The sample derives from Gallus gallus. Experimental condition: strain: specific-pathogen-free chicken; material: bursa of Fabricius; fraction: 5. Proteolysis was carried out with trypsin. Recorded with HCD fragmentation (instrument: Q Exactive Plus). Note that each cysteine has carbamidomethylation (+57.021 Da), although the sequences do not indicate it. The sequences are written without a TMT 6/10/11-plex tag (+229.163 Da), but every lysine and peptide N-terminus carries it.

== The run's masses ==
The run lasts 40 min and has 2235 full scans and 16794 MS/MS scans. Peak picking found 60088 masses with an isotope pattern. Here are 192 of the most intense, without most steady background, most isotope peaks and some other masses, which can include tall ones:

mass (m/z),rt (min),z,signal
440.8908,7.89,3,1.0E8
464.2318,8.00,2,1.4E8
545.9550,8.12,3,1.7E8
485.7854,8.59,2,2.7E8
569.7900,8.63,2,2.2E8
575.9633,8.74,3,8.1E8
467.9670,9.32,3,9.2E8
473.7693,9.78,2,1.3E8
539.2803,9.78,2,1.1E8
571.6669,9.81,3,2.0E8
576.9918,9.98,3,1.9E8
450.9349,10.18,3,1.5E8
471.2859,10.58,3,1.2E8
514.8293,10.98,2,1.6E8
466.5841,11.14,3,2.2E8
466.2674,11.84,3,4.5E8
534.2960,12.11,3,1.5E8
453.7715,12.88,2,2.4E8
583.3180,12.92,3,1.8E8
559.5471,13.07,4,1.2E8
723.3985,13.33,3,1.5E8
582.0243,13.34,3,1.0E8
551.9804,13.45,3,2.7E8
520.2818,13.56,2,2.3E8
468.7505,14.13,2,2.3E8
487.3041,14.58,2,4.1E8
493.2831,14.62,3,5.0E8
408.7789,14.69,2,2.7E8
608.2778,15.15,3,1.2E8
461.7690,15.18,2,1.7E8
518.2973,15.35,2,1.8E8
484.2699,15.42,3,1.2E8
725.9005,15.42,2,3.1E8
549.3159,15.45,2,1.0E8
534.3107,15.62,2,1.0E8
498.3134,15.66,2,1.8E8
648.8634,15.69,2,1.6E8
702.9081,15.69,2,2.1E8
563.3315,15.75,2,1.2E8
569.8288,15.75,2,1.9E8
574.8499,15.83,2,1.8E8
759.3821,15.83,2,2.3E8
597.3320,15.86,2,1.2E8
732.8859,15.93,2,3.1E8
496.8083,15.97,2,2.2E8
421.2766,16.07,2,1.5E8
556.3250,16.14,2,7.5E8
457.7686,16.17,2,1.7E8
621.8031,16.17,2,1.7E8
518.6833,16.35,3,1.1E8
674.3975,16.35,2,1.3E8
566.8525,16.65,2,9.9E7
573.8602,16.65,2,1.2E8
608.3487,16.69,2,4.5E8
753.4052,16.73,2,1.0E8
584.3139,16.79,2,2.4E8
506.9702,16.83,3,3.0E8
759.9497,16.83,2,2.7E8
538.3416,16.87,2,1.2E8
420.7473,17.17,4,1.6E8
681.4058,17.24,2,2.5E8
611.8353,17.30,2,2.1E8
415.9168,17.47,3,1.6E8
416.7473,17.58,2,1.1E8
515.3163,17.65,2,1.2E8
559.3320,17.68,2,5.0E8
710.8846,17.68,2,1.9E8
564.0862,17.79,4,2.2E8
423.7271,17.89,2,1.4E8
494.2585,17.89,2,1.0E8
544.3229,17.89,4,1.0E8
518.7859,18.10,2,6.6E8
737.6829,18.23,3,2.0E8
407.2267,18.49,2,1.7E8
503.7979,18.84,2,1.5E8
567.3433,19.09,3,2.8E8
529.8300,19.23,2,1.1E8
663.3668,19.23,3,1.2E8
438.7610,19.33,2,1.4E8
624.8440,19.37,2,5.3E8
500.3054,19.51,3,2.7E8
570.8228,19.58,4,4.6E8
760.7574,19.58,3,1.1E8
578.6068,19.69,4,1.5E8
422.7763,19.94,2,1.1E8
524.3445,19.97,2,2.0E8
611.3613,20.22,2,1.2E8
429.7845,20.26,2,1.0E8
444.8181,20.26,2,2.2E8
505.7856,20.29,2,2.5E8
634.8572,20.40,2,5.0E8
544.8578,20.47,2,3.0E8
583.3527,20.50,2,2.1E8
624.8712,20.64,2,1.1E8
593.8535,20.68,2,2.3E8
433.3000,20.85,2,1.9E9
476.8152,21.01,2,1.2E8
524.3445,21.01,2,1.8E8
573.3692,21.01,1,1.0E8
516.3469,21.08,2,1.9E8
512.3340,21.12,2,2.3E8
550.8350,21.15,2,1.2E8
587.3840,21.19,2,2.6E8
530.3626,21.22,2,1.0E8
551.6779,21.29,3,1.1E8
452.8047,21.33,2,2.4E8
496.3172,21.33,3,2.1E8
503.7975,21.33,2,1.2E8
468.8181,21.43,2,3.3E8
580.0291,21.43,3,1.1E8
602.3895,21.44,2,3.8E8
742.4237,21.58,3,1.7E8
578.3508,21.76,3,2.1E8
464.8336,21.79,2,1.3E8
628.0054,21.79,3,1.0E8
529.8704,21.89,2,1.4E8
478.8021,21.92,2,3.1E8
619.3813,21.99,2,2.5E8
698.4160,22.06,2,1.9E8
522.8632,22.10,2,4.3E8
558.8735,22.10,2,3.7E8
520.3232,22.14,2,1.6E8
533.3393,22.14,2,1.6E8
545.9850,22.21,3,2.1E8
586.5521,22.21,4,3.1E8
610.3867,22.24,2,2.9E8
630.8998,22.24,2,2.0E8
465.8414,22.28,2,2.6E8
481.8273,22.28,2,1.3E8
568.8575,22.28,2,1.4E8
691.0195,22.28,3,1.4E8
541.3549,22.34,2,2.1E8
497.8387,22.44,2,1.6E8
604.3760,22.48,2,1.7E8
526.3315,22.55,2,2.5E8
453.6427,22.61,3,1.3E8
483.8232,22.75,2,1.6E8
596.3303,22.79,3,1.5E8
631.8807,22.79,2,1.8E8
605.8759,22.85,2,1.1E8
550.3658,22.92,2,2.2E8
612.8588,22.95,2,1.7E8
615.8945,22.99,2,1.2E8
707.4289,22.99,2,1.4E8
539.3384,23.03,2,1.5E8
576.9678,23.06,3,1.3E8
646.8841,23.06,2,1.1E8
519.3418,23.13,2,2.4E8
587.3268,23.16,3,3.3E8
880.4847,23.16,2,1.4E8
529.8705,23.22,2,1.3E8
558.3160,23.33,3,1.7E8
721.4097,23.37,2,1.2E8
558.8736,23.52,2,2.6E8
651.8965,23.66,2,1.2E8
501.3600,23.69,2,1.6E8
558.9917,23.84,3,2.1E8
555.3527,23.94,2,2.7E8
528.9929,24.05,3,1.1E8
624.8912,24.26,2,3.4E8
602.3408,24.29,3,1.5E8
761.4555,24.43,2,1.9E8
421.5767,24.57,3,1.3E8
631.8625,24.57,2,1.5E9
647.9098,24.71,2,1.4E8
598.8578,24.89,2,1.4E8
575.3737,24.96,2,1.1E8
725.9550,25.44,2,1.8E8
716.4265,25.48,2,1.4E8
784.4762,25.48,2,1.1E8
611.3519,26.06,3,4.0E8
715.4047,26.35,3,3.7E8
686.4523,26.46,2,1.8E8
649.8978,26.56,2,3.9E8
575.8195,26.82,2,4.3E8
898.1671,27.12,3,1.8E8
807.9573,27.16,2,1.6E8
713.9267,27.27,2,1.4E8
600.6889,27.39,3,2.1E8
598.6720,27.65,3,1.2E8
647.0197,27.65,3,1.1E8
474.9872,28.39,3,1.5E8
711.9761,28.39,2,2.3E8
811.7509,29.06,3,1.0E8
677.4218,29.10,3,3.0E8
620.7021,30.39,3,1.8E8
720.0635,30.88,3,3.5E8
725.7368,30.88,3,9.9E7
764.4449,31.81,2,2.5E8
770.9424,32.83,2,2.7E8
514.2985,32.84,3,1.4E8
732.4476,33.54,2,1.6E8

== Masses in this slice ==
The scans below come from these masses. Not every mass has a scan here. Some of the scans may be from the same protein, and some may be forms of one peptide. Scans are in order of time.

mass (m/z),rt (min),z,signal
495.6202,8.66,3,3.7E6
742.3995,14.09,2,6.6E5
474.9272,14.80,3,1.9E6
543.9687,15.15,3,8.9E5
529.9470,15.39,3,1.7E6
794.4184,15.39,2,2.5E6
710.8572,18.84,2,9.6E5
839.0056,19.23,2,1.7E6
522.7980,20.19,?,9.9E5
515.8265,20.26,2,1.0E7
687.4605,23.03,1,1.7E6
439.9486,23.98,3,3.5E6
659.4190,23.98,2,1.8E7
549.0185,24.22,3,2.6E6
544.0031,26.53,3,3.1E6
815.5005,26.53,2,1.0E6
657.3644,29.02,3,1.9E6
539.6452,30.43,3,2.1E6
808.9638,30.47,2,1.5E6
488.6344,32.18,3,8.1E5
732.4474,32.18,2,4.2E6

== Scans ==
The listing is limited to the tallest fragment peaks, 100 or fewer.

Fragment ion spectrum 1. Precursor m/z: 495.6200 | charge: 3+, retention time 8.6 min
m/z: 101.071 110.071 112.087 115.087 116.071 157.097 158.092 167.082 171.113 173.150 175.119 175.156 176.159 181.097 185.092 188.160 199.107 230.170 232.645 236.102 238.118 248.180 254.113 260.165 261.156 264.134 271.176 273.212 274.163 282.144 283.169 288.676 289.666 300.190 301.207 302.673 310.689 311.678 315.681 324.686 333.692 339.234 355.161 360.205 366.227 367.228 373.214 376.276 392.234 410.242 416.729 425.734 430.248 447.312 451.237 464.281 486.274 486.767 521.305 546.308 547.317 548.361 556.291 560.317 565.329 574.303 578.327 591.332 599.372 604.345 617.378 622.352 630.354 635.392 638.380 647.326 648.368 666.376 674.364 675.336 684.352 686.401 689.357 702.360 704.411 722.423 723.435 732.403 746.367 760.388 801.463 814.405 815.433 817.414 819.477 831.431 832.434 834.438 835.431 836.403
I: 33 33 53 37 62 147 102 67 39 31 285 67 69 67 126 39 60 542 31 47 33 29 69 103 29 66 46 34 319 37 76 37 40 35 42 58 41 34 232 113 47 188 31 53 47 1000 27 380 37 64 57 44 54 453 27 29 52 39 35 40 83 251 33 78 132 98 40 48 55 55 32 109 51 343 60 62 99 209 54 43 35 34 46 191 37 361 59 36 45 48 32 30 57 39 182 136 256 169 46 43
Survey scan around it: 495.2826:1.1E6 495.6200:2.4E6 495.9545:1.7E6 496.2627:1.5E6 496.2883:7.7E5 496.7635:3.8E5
Ion assignments:
ion	m/z
y1+	376.276
y2+	447.312
y3+	548.361
y4+	635.392
y5+	722.423
y6+	819.477
y6++	410.242
b1+	367.228
b2+	464.281
b2++	232.645
b3+	565.329
b3++	283.169
b4+	666.376
b4++	333.692
b6++	425.734
y4-H2O+	617.378
y5-H2O+	704.411
y6-H2O+	801.463
b3-H2O+	547.317
b3-H2O++	274.163
b4-H2O+	648.368
b4-H2O++	324.686
b5-H2O++	373.214
b6-H2O++	416.729
a1+	339.234
a4+	638.380
int(PS-CO)	157.097
int(PS-H2O)	167.082
int(PT-CO)	171.113
int(PT-H2O)	181.097
int(PS)	185.092
int(PT)	199.107
immonium H	110.071
tag ion	230.170
Best hit: HPTTPSSTAK 99%

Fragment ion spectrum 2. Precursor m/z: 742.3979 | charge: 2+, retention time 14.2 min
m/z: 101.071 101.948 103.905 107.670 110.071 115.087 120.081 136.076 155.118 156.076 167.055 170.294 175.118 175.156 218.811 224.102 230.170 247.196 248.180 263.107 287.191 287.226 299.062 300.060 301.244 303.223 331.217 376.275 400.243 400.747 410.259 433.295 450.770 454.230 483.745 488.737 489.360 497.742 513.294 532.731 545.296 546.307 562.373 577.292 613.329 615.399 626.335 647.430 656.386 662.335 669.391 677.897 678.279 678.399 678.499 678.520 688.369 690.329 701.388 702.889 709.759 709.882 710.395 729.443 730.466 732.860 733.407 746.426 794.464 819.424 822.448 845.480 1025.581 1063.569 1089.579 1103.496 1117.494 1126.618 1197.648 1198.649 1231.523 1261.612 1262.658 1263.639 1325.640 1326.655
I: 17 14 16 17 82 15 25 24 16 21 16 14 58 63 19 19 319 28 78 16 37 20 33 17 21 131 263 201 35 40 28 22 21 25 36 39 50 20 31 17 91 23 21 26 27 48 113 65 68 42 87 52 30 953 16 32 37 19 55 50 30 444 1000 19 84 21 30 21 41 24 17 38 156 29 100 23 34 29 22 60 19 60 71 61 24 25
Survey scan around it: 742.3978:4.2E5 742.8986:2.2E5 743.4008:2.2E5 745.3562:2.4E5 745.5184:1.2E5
Ion assignments:
ion	m/z
y1+	376.275
y2+	489.360
y4+	647.430
y5+	794.464
y8++	577.292
b1+	331.217
b4+	690.329
y5-CH4SO+	730.466
y8-CH4SO+	1089.579
y8-CH4SO++	545.296
b2-H2O+	410.259
b4-CH4SO+	626.335
a1+	303.223
a4+	662.335
parent-CH4SO++	710.395
tag ion	230.170
Best hit: TPM(+15.99)DM(+15.99)GTIK 90%

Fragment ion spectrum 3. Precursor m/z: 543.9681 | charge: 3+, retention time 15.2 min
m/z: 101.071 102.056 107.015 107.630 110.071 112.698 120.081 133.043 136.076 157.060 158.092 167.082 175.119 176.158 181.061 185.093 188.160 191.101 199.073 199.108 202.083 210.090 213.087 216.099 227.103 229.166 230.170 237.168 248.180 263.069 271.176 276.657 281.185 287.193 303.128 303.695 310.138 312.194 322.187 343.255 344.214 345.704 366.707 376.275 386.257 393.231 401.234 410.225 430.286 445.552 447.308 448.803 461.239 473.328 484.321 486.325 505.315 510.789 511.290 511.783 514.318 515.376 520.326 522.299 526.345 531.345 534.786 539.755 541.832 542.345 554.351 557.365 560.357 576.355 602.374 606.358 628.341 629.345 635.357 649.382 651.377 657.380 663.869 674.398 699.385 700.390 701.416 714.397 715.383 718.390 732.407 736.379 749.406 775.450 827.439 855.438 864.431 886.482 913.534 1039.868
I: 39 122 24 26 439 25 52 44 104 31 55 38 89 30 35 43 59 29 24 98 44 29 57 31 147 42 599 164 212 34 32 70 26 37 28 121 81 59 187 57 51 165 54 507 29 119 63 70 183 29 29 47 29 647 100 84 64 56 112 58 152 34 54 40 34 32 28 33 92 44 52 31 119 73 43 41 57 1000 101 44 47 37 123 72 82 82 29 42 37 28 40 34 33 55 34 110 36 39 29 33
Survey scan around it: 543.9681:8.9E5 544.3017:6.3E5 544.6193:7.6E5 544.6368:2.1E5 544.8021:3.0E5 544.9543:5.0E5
Ion assignments:
ion	m/z
y1+	376.275
y2+	473.328
y2++	237.168
y3+	560.357
y4+	674.398
y5+	775.450
b1+	287.193
b2+	344.214
b3+	401.234
b4+	514.318
b5+	629.345
b7+	855.438
y3-H2O+	542.345
y4-NH3+	657.380
y6-H2O+	886.482
a4+	486.325
int(TNS)	303.128
immonium E	102.056
tag ion	230.170
Best hit: GGGLDPETNSPK 99%

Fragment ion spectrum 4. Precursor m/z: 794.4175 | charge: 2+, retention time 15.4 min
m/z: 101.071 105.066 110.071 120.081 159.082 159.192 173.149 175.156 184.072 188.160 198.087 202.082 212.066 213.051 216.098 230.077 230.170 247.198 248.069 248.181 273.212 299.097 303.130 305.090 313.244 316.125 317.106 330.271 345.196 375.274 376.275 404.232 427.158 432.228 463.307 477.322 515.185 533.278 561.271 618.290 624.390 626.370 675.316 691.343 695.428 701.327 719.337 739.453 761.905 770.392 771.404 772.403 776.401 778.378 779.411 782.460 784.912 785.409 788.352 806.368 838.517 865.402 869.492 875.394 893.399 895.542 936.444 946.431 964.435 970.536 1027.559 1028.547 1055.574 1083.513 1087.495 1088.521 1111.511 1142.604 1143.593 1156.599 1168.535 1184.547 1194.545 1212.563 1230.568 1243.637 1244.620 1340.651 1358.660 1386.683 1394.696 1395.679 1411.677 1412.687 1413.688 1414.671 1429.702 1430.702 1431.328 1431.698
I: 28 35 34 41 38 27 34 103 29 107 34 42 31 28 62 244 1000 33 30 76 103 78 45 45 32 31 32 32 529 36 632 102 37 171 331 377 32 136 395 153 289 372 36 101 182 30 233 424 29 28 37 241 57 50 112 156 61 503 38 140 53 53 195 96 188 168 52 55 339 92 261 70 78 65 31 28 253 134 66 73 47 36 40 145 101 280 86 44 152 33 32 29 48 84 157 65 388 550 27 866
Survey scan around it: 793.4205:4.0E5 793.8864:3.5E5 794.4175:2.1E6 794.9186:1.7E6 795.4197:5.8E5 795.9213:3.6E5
Ion assignments:
ion	m/z
y1+	376.275
y2+	477.322
y3+	624.390
y4+	695.428
y5+	782.460
y6+	869.492
y7+	970.536
y8+	1027.559
y9+	1156.599
y10+	1243.637
b1+	345.196
b2+	432.228
b3+	561.271
b4+	618.290
b5+	719.337
b6+	806.368
b7+	893.399
b8+	964.435
b9+	1111.511
b10+	1212.563
b5-H2O+	701.327
b6-H2O+	788.352
b7-H2O+	875.394
b8-H2O+	946.431
b10-H2O+	1194.545
a2+	404.232
a3+	533.278
a5+	691.343
a6+	778.378
a7+	865.402
a8+	936.444
a9+	1083.513
parent-H2O++	785.409
immonium F	120.081
tag ion	230.170
Best hit: DSEGTSSAFTK 99%

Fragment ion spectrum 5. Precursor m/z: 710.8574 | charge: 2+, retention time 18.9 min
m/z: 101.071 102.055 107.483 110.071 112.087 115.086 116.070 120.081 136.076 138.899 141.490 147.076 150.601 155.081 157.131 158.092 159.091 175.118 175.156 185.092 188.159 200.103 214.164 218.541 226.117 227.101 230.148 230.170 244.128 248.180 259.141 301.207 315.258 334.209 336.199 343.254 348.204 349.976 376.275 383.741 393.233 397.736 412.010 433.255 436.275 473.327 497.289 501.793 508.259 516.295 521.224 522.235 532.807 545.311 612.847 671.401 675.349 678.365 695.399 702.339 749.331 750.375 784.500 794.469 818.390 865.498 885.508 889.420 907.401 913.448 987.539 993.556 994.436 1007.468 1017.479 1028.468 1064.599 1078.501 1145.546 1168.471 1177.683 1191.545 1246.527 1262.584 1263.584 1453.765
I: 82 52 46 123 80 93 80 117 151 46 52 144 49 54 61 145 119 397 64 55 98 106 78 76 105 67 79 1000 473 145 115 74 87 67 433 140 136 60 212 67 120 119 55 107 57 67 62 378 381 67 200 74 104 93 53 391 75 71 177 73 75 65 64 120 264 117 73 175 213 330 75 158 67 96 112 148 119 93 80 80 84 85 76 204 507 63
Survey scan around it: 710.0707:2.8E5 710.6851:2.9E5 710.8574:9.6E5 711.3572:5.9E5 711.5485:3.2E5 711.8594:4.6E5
Ion assignments:
ion	m/z
y1+	175.118
y6+	750.375
y7+	913.448
y8+	1028.468
b1+	393.233
b2+	508.259
b4+	818.390
b5+	889.420
b6+	1017.479
b7+	1145.546
y1-NH3+	158.092
y2-NH3+	259.141
parent-NH3++	702.339
immonium Q	101.071
immonium R-NH3	112.087
immonium F	120.081
immonium Y	136.076
tag ion	230.170
Best hit: YDYFAQQTR 99%

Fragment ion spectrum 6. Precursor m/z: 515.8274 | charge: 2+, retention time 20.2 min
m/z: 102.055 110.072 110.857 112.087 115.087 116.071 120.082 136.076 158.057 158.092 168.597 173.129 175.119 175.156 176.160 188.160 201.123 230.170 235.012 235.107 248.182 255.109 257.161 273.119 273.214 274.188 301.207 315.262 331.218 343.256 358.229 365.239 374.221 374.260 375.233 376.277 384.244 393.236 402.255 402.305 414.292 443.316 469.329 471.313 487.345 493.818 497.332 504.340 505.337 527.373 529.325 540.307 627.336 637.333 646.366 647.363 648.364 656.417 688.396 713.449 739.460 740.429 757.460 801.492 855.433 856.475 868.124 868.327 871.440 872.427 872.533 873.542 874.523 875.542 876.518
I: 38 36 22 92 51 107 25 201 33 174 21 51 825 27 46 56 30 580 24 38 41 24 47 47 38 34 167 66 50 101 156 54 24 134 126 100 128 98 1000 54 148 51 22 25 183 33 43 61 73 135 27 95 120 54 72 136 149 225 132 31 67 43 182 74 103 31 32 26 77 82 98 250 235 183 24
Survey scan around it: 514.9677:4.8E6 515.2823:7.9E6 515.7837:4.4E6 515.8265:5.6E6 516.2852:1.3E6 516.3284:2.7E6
Ion assignments:
ion	m/z
y1+	175.119
y2+	274.188
y3+	375.233
y6+	688.396
b1+	343.256
b2+	414.292
b3+	527.373
b4+	656.417
b5+	757.460
y1-NH3+	158.092
y2-NH3+	257.161
b5-H2O+	739.460
a1+	315.262
immonium E	102.055
immonium R-NH3	112.087
tag ion	230.170
Best hit: IALETVR 98%

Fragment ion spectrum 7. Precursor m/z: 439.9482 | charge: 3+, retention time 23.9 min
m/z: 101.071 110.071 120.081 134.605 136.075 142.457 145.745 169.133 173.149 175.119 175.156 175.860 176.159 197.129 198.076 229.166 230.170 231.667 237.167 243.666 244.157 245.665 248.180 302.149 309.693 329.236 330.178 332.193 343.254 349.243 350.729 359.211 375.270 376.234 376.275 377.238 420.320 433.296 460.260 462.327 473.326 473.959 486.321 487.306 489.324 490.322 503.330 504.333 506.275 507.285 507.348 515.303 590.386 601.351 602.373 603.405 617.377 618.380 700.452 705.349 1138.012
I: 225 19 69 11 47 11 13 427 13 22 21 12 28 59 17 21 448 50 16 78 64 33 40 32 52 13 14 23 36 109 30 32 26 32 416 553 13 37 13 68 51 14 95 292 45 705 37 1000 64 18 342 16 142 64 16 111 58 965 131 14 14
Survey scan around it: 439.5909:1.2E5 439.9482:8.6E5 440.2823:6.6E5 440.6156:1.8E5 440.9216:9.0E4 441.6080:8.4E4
Ion assignments:
ion	m/z
y1+	376.275
y2+	504.333
y3+	603.405
y4+	700.452
y4++	350.729
b1+	377.238
b2+	490.322
b3+	618.380
y2-H2O+	486.321
y2-NH3+	487.306
y2-NH3++	244.157
b3-NH3+	601.351
a1+	349.243
a2+	462.327
a3+	590.386
int(PV-CO)	169.133
int(PV)	197.129
immonium Q	101.071
immonium F	120.081
tag ion	230.170
Best hit: FLQPVQK 99%

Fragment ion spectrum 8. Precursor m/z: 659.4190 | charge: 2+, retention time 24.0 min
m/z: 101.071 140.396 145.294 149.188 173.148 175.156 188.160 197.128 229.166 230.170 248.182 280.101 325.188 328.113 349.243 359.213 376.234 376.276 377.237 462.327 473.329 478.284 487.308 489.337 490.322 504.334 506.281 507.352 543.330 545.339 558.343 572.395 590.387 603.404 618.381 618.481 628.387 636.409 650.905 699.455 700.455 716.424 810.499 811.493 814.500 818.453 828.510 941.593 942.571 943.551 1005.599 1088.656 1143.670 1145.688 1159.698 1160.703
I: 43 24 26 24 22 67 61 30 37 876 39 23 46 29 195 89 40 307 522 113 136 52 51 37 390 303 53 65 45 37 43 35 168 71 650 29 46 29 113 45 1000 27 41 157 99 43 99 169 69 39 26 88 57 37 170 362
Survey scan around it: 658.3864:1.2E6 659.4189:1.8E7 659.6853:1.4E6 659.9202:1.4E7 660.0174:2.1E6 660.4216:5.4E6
Same neutral mass as scan 7, in a different charge state and at about the same time. Shared peaks include scan 7's b1+, b2+, b3+, y1+, y2+, y3+ and y4+.
Ion assignments:
ion	m/z
y1+	376.276
y2+	504.334
y3+	603.404
y4+	700.455
y5+	828.510
y6+	941.593
b1+	377.237
b2+	490.322
b3+	618.381
b5+	814.500
y2-NH3+	487.308
y5-NH3+	811.493
a1+	349.243
a2+	462.327
a3+	590.387
parent-NH3++	650.905
int(PV)	197.128
int(QPV)	325.188
immonium Q	101.071
tag ion	230.170
Best hit: FLQPVQK 99%

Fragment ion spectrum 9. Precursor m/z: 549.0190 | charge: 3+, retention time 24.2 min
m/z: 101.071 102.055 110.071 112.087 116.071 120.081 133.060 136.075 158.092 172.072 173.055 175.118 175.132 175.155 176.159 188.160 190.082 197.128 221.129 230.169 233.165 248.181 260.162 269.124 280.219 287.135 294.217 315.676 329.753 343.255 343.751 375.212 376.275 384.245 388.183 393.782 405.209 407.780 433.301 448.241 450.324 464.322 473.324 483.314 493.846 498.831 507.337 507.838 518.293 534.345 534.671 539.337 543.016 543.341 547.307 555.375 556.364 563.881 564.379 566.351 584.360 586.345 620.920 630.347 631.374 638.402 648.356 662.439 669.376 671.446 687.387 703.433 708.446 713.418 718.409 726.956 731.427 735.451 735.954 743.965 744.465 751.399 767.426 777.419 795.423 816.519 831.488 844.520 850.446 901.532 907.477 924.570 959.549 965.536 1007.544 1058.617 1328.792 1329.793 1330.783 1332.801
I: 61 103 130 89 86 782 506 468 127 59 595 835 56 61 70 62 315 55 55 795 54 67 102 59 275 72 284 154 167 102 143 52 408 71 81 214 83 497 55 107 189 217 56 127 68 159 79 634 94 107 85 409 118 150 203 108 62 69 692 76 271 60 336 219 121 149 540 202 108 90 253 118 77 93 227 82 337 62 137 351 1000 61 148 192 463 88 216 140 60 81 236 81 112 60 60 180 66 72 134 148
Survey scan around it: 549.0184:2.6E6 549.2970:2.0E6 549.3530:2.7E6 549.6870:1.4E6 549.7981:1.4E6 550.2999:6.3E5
Ion assignments:
ion	m/z
y1+	175.118
y3+	405.209
y4+	518.293
y5+	631.374
y6+	718.409
y7+	831.488
y8+	959.549
y9+	1058.617
b1++	294.217
b2++	343.751
b3++	407.780
b4++	464.322
b5++	507.838
b6++	564.379
b7++	620.920
b8++	671.446
y1-NH3+	158.092
y2-NH3+	287.135
y3-NH3+	388.183
b5-H2O++	498.831
b6-H2O++	555.375
b8-H2O++	662.439
b9-H2O++	726.956
parent-H2O+++	543.016
parent-NH3+++	543.341
immonium Q	101.071
immonium E	102.055
immonium R-NH3	112.087
tag ion	230.169
Best hit: KVQLSLLTER 99%

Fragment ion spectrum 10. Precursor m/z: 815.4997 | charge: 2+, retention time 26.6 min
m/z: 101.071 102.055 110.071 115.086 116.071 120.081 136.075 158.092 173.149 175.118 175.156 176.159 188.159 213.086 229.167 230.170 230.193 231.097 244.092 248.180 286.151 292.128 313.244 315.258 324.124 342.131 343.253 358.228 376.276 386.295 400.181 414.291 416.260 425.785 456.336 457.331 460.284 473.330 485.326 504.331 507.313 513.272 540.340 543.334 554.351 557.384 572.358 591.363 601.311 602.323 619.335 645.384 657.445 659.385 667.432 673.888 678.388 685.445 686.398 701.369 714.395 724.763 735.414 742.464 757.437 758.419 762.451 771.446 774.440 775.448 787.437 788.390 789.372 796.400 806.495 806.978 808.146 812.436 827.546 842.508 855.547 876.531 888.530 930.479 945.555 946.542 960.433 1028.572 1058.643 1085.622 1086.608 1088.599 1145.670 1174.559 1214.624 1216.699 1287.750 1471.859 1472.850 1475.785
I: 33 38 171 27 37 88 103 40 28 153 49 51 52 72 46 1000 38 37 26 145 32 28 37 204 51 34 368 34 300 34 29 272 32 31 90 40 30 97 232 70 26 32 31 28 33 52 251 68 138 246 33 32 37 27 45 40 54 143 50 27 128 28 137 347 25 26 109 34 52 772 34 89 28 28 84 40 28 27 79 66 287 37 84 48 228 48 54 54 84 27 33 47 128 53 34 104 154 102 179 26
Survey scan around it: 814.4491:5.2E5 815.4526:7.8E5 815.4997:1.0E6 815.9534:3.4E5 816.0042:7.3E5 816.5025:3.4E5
Ion assignments:
ion	m/z
y1+	376.276
y2+	504.331
y3+	591.363
y4+	678.388
y5+	775.448
y6+	888.530
y7+	945.555
y8+	1058.643
y9+	1145.670
y10+	1216.699
y11+	1287.750
b1+	343.253
b2+	414.291
b3+	485.326
b4+	572.358
b5+	685.445
b6+	742.464
b7+	855.547
y5-H2O+	757.437
y5-NH3+	758.419
b4-H2O+	554.351
b5-H2O+	667.432
a1+	315.258
a2+	386.295
a3+	457.331
a5+	657.445
parent-H2O++	806.495
parent-NH3++	806.978
int(PSSQ)	400.181
immonium Q	101.071
tag ion	230.170
Best hit: LAASLGLPSSQK 99%

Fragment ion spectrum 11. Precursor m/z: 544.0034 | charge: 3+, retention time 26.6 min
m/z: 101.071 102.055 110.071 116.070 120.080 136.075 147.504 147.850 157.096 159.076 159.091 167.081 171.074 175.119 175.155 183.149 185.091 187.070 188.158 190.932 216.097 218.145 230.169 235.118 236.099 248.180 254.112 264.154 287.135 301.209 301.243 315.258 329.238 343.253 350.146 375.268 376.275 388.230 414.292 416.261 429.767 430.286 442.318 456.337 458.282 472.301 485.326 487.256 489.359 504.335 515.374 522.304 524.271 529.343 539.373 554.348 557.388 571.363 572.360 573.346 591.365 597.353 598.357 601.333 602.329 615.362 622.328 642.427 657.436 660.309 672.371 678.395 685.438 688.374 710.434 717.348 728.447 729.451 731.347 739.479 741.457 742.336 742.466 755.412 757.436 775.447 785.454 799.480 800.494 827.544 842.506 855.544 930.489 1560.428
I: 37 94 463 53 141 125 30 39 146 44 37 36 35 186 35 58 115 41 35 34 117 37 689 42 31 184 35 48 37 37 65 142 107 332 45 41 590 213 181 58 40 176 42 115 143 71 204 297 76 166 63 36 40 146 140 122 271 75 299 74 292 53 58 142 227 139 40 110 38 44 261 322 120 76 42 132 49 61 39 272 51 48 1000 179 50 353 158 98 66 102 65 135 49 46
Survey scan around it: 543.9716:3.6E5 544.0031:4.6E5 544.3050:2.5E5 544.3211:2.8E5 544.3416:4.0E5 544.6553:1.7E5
The same neutral mass as scan 10, at another charge and at about the same time. The peaks in common include that scan's b5+, b6+, b7+, y1+, y2+, y3+, y4+ and y5+.
Ion assignments:
ion	m/z
y1+	376.275
y2+	504.335
y3+	591.365
y4+	678.395
y5+	775.447
y5++	388.230
y9++	573.346
b1+	343.253
b2+	414.292
b3+	485.326
b4+	572.360
b5+	685.438
b6+	742.466
b7+	855.544
y5-H2O+	757.436
b4-H2O+	554.348
a1+	315.258
immonium Q	101.071
tag ion	230.169
Best hit: LAASLGLPSSQK 99%
Probably co-isolated: VVDPDHPLAALVR, charge 3, m/z 544.32; its peaks: y1+ 175.119, y5+ 529.343, y6+ 642.427, y7+ 739.479, b5+ 755.412

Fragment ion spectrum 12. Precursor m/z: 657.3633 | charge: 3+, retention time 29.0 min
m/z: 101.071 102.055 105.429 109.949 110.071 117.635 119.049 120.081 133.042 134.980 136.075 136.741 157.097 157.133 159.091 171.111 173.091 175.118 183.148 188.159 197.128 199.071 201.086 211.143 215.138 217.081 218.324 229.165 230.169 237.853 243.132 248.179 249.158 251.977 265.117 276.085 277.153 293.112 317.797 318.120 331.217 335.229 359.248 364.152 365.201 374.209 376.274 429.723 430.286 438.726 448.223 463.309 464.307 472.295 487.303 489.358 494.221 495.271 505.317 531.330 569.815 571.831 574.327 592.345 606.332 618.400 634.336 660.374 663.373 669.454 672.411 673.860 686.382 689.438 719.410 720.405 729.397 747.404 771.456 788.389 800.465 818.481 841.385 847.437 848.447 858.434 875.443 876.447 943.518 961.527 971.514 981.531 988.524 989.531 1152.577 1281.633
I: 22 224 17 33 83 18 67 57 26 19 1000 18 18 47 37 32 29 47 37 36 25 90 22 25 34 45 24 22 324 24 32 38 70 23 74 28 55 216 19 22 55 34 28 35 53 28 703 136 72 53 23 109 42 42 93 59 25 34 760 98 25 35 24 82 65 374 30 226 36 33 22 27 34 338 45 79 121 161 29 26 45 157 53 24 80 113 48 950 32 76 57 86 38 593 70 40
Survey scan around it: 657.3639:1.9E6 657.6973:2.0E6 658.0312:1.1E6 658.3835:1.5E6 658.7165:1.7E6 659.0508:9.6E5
Ion assignments:
ion	m/z
y1+	376.274
y2+	505.317
y3+	618.400
y4+	689.438
y5+	818.481
y6+	981.531
b1+	331.217
b2+	430.286
b3+	531.330
b4+	660.374
b5+	747.404
b6+	876.447
b7+	989.531
b9+	1281.633
y1-NH3+	359.248
y2-H2O+	487.303
y4-NH3+	672.411
y5-H2O+	800.465
b5-H2O+	729.397
b6-H2O+	858.434
b7-H2O+	971.514
a5+	719.410
a6+	848.447
int(EA-CO)	173.091
int(ES-H2O)	199.071
int(EA)	201.086
int(EL-CO)	215.138
int(ES)	217.081
int(EL)	243.132
int(LY-CO)	249.158
int(YE-CO)	265.117
int(LY)	277.153
int(YE)	293.112
int(YEA)	364.152
immonium E	102.055
immonium Y	136.075
tag ion	230.169
Best hit: TVTESELYEALEK 99%

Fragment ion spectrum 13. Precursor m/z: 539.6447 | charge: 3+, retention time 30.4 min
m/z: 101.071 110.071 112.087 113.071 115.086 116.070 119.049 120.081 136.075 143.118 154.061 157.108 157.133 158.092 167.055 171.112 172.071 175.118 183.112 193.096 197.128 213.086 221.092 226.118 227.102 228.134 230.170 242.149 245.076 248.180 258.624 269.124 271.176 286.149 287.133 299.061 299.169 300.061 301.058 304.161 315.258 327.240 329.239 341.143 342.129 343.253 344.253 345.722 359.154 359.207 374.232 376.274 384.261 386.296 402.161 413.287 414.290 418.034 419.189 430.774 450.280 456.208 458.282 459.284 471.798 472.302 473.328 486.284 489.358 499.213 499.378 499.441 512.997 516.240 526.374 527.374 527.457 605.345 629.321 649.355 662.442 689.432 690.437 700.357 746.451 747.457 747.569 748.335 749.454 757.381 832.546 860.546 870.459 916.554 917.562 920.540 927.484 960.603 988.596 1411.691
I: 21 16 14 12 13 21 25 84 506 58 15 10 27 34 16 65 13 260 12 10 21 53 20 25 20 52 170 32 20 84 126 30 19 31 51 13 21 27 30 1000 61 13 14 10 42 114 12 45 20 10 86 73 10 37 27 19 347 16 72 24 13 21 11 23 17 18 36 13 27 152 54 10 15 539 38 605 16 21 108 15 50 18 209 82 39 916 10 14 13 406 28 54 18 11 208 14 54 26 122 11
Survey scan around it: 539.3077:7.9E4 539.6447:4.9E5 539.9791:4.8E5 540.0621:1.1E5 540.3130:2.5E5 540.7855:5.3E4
Ion assignments:
ion	m/z
y1+	175.118
y2+	304.161
y3+	419.189
y4+	516.240
y4++	258.624
y5+	629.321
y6+	700.357
y7+	757.381
y8+	870.459
y9+	927.484
b1+	343.253
b2+	414.290
b3+	527.374
b4+	690.437
b5+	747.457
b6+	860.546
b7+	917.562
b8+	988.596
y1-H2O+	157.108
y1-NH3+	158.092
y2-H2O+	286.149
y2-NH3+	287.133
y3-NH3+	402.161
y4-NH3+	499.213
a1+	315.258
a2+	386.296
a3+	499.378
a4+	662.442
a6+	832.546
a8+	960.603
int(GL-CO)	143.118
int(GL)	171.112
int(YG-CO)	193.096
int(PD)	213.086
int(YG)	221.092
int(GLG)	228.134
int(LGA)	242.149
int(DE)	245.076
int(GLGA)	299.169
int(PDE)	342.129
immonium R-NH3	112.087
immonium Y	136.075
tag ion	230.170
Best hit: IALYGLGAIPDER 99%

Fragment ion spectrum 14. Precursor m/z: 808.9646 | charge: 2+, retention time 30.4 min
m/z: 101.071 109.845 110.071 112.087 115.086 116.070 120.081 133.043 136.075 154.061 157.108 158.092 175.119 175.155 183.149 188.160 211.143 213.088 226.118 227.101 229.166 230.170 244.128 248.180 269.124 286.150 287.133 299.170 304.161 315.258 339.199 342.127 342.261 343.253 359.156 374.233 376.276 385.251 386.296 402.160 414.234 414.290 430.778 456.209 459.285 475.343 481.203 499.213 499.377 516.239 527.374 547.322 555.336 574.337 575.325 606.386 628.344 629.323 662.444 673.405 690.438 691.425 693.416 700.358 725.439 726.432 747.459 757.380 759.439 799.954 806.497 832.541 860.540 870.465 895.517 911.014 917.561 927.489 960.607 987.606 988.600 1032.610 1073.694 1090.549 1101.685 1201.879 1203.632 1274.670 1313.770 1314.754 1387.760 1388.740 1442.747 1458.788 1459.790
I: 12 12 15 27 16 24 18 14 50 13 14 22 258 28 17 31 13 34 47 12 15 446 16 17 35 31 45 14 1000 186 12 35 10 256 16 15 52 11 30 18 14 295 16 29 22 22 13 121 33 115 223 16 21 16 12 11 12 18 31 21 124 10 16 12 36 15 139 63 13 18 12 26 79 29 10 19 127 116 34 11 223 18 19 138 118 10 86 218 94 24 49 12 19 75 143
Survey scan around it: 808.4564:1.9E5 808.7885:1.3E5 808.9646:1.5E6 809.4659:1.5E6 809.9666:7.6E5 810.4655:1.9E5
The same neutral mass as scan 13, at another charge and at about the same time. Recurring here: scan 13's y1+, y2+, y4+, y5+, y6+, y7+, y8+ and y9+.
Ion assignments:
ion	m/z
y1+	175.119
y2+	304.161
y4+	516.239
y5+	629.323
y6+	700.358
y7+	757.380
y8+	870.465
y9+	927.489
y10+	1090.549
y11+	1203.632
y12+	1274.670
b1+	343.253
b2+	414.290
b3+	527.374
b4+	690.438
b5+	747.459
b6+	860.540
b7+	917.561
b8+	988.600
b9+	1101.685
b11+	1313.770
y1-H2O+	157.108
y1-NH3+	158.092
y2-H2O+	286.150
y2-NH3+	287.133
y3-NH3+	402.160
y4-NH3+	499.213
a1+	315.258
a2+	386.296
a3+	499.377
a4+	662.444
a6+	832.541
a8+	960.607
a9+	1073.694
parent-H2O++	799.954
int(IP-CO)	183.149
int(IP)	211.143
int(PD)	213.088
int(GLGA)	299.170
int(GAIP)	339.199
int(PDE)	342.127
immonium R-NH3	112.087
immonium Y	136.075
tag ion	230.170
Best hit: IALYGLGAIPDER 99%
Probably co-isolated: TSGVVTSCTGVLPQLSMVK, charge 3, m/z 808.12; its peaks: y1+ 376.276, y2+ 475.343, b4+ 574.337, y3+ 606.386, b5+ 673.405, y4+ 693.416, y5+ 806.497

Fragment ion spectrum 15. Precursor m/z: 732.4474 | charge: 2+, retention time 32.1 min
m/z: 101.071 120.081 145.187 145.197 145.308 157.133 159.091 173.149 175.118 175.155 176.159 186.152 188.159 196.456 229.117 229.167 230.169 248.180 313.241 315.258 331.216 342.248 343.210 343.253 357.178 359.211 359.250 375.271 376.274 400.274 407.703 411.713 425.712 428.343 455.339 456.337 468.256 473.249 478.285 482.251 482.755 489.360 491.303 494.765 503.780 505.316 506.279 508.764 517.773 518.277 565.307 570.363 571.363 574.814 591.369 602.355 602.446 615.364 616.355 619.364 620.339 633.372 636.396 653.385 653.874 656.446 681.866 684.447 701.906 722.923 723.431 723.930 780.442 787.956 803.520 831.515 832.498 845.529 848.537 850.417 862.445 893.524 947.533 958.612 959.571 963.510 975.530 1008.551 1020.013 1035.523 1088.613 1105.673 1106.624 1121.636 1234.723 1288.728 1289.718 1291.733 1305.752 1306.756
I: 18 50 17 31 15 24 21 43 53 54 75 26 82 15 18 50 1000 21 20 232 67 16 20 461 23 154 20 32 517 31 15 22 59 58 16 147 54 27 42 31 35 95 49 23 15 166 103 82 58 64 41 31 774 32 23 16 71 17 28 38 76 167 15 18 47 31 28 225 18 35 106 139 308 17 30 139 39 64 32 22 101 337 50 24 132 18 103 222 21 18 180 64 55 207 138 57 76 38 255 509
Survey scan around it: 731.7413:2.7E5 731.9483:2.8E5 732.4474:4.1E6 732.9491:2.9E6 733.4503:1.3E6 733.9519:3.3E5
Ion assignments:
ion	m/z
y1+	376.274
y2+	505.316
y3+	633.372
y4+	780.442
y5+	893.524
y6+	1008.551
y7+	1121.636
b1+	343.253
b2+	456.337
b3+	571.363
b4+	684.447
b5+	831.515
b6+	959.571
b7+	1088.613
y1-NH3+	359.250
y3-H2O+	615.364
a1+	315.258
a2+	428.343
a5+	803.520
parent-NH3++	723.930
int(ID)	229.117
immonium Q	101.071
immonium F	120.081
tag ion	230.169
Best hit: LIDIFQEK 99%

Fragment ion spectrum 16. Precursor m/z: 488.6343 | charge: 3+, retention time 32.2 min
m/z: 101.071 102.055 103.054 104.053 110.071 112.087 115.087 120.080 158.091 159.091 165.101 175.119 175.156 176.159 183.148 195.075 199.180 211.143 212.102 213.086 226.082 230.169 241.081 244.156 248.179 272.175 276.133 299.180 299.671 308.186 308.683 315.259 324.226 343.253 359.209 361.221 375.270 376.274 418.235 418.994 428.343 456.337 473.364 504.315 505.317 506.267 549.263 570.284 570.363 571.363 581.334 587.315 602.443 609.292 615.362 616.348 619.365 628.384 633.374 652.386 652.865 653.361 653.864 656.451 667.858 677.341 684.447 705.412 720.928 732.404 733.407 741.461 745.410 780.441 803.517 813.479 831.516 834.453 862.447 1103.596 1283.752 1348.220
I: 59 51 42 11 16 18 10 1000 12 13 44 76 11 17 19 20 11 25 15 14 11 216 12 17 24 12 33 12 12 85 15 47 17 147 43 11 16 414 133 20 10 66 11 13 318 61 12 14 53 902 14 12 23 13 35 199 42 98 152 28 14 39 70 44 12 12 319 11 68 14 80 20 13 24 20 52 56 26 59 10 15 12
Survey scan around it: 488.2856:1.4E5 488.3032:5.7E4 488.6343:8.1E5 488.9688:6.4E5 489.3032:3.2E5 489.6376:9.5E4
The same neutral mass as scan 15, in a different charge state and at about the same time. The peaks in common include scan 15's b2+, b3+, b4+, b5+, y1+, y2+, y3+ and y4+.
Ion assignments:
ion	m/z
y1+	376.274
y2+	505.317
y3+	633.374
y4+	780.441
b1+	343.253
b2+	456.337
b3+	571.363
b4+	684.447
b5+	831.516
y2-H2O++	244.156
y3-H2O+	615.362
y3-NH3+	616.348
y3-H2O++	308.186
a1+	315.259
a2+	428.343
a4+	656.451
a5+	803.517
int(FQ)	276.133
immonium Q	101.071
immonium E	102.055
immonium F	120.080
tag ion	230.169
Best hit: LIDIFQEK 99%

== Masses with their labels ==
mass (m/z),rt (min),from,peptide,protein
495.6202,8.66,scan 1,HPTTPSSTAK,BRD4
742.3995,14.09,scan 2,TPM(+15.99)DM(+15.99)GTIK,BRD4
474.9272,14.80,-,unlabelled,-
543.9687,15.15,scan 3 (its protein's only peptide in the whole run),GGGLDPETNSPK,CWF19L1 (rests on one peptide)
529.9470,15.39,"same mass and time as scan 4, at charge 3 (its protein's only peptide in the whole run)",DSEGTSSAFTK,MPEG1 (rests on one peptide)
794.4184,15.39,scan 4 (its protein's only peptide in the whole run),DSEGTSSAFTK,MPEG1 (rests on one peptide)
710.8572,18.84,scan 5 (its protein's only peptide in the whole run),YDYFAQQTR,Uncharacterized protein (A0A1D5NTJ6) (rests on one peptide)
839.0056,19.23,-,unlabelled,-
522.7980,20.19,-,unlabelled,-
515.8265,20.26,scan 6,IALETVR,MRE11
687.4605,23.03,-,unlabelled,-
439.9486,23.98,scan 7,FLQPVQK,a variant or close relative of SEC23A
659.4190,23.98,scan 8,FLQPVQK,a variant or close relative of SEC23A
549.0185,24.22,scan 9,KVQLSLLTER,MRE11
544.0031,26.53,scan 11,LAASLGLPSSQK,PTCD3
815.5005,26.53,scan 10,LAASLGLPSSQK,PTCD3
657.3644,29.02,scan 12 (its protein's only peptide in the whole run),TVTESELYEALEK,UGT8 (rests on one peptide)
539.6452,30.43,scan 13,IALYGLGAIPDER,MRE11
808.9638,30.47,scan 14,IALYGLGAIPDER,MRE11
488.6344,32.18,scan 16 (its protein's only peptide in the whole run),LIDIFQEK,HLCS (rests on one peptide)
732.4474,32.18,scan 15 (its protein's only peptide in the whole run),LIDIFQEK,HLCS (rests on one peptide)

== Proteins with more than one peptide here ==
- Scans 1 and 2: 2 peptides of Bromodomain containing 4 (BRD4, A0A8V0XER3). These scans cover residues 121-129 and 1208-1217 of its 1378 residues.
- Scans 6, 9, 13 and 14: 3 peptides of Double-strand break repair protein MRE11 (MRE11, Q9IAM7). These scans cover residues 176-188, 299-305 and 444-453 of its 700 residues.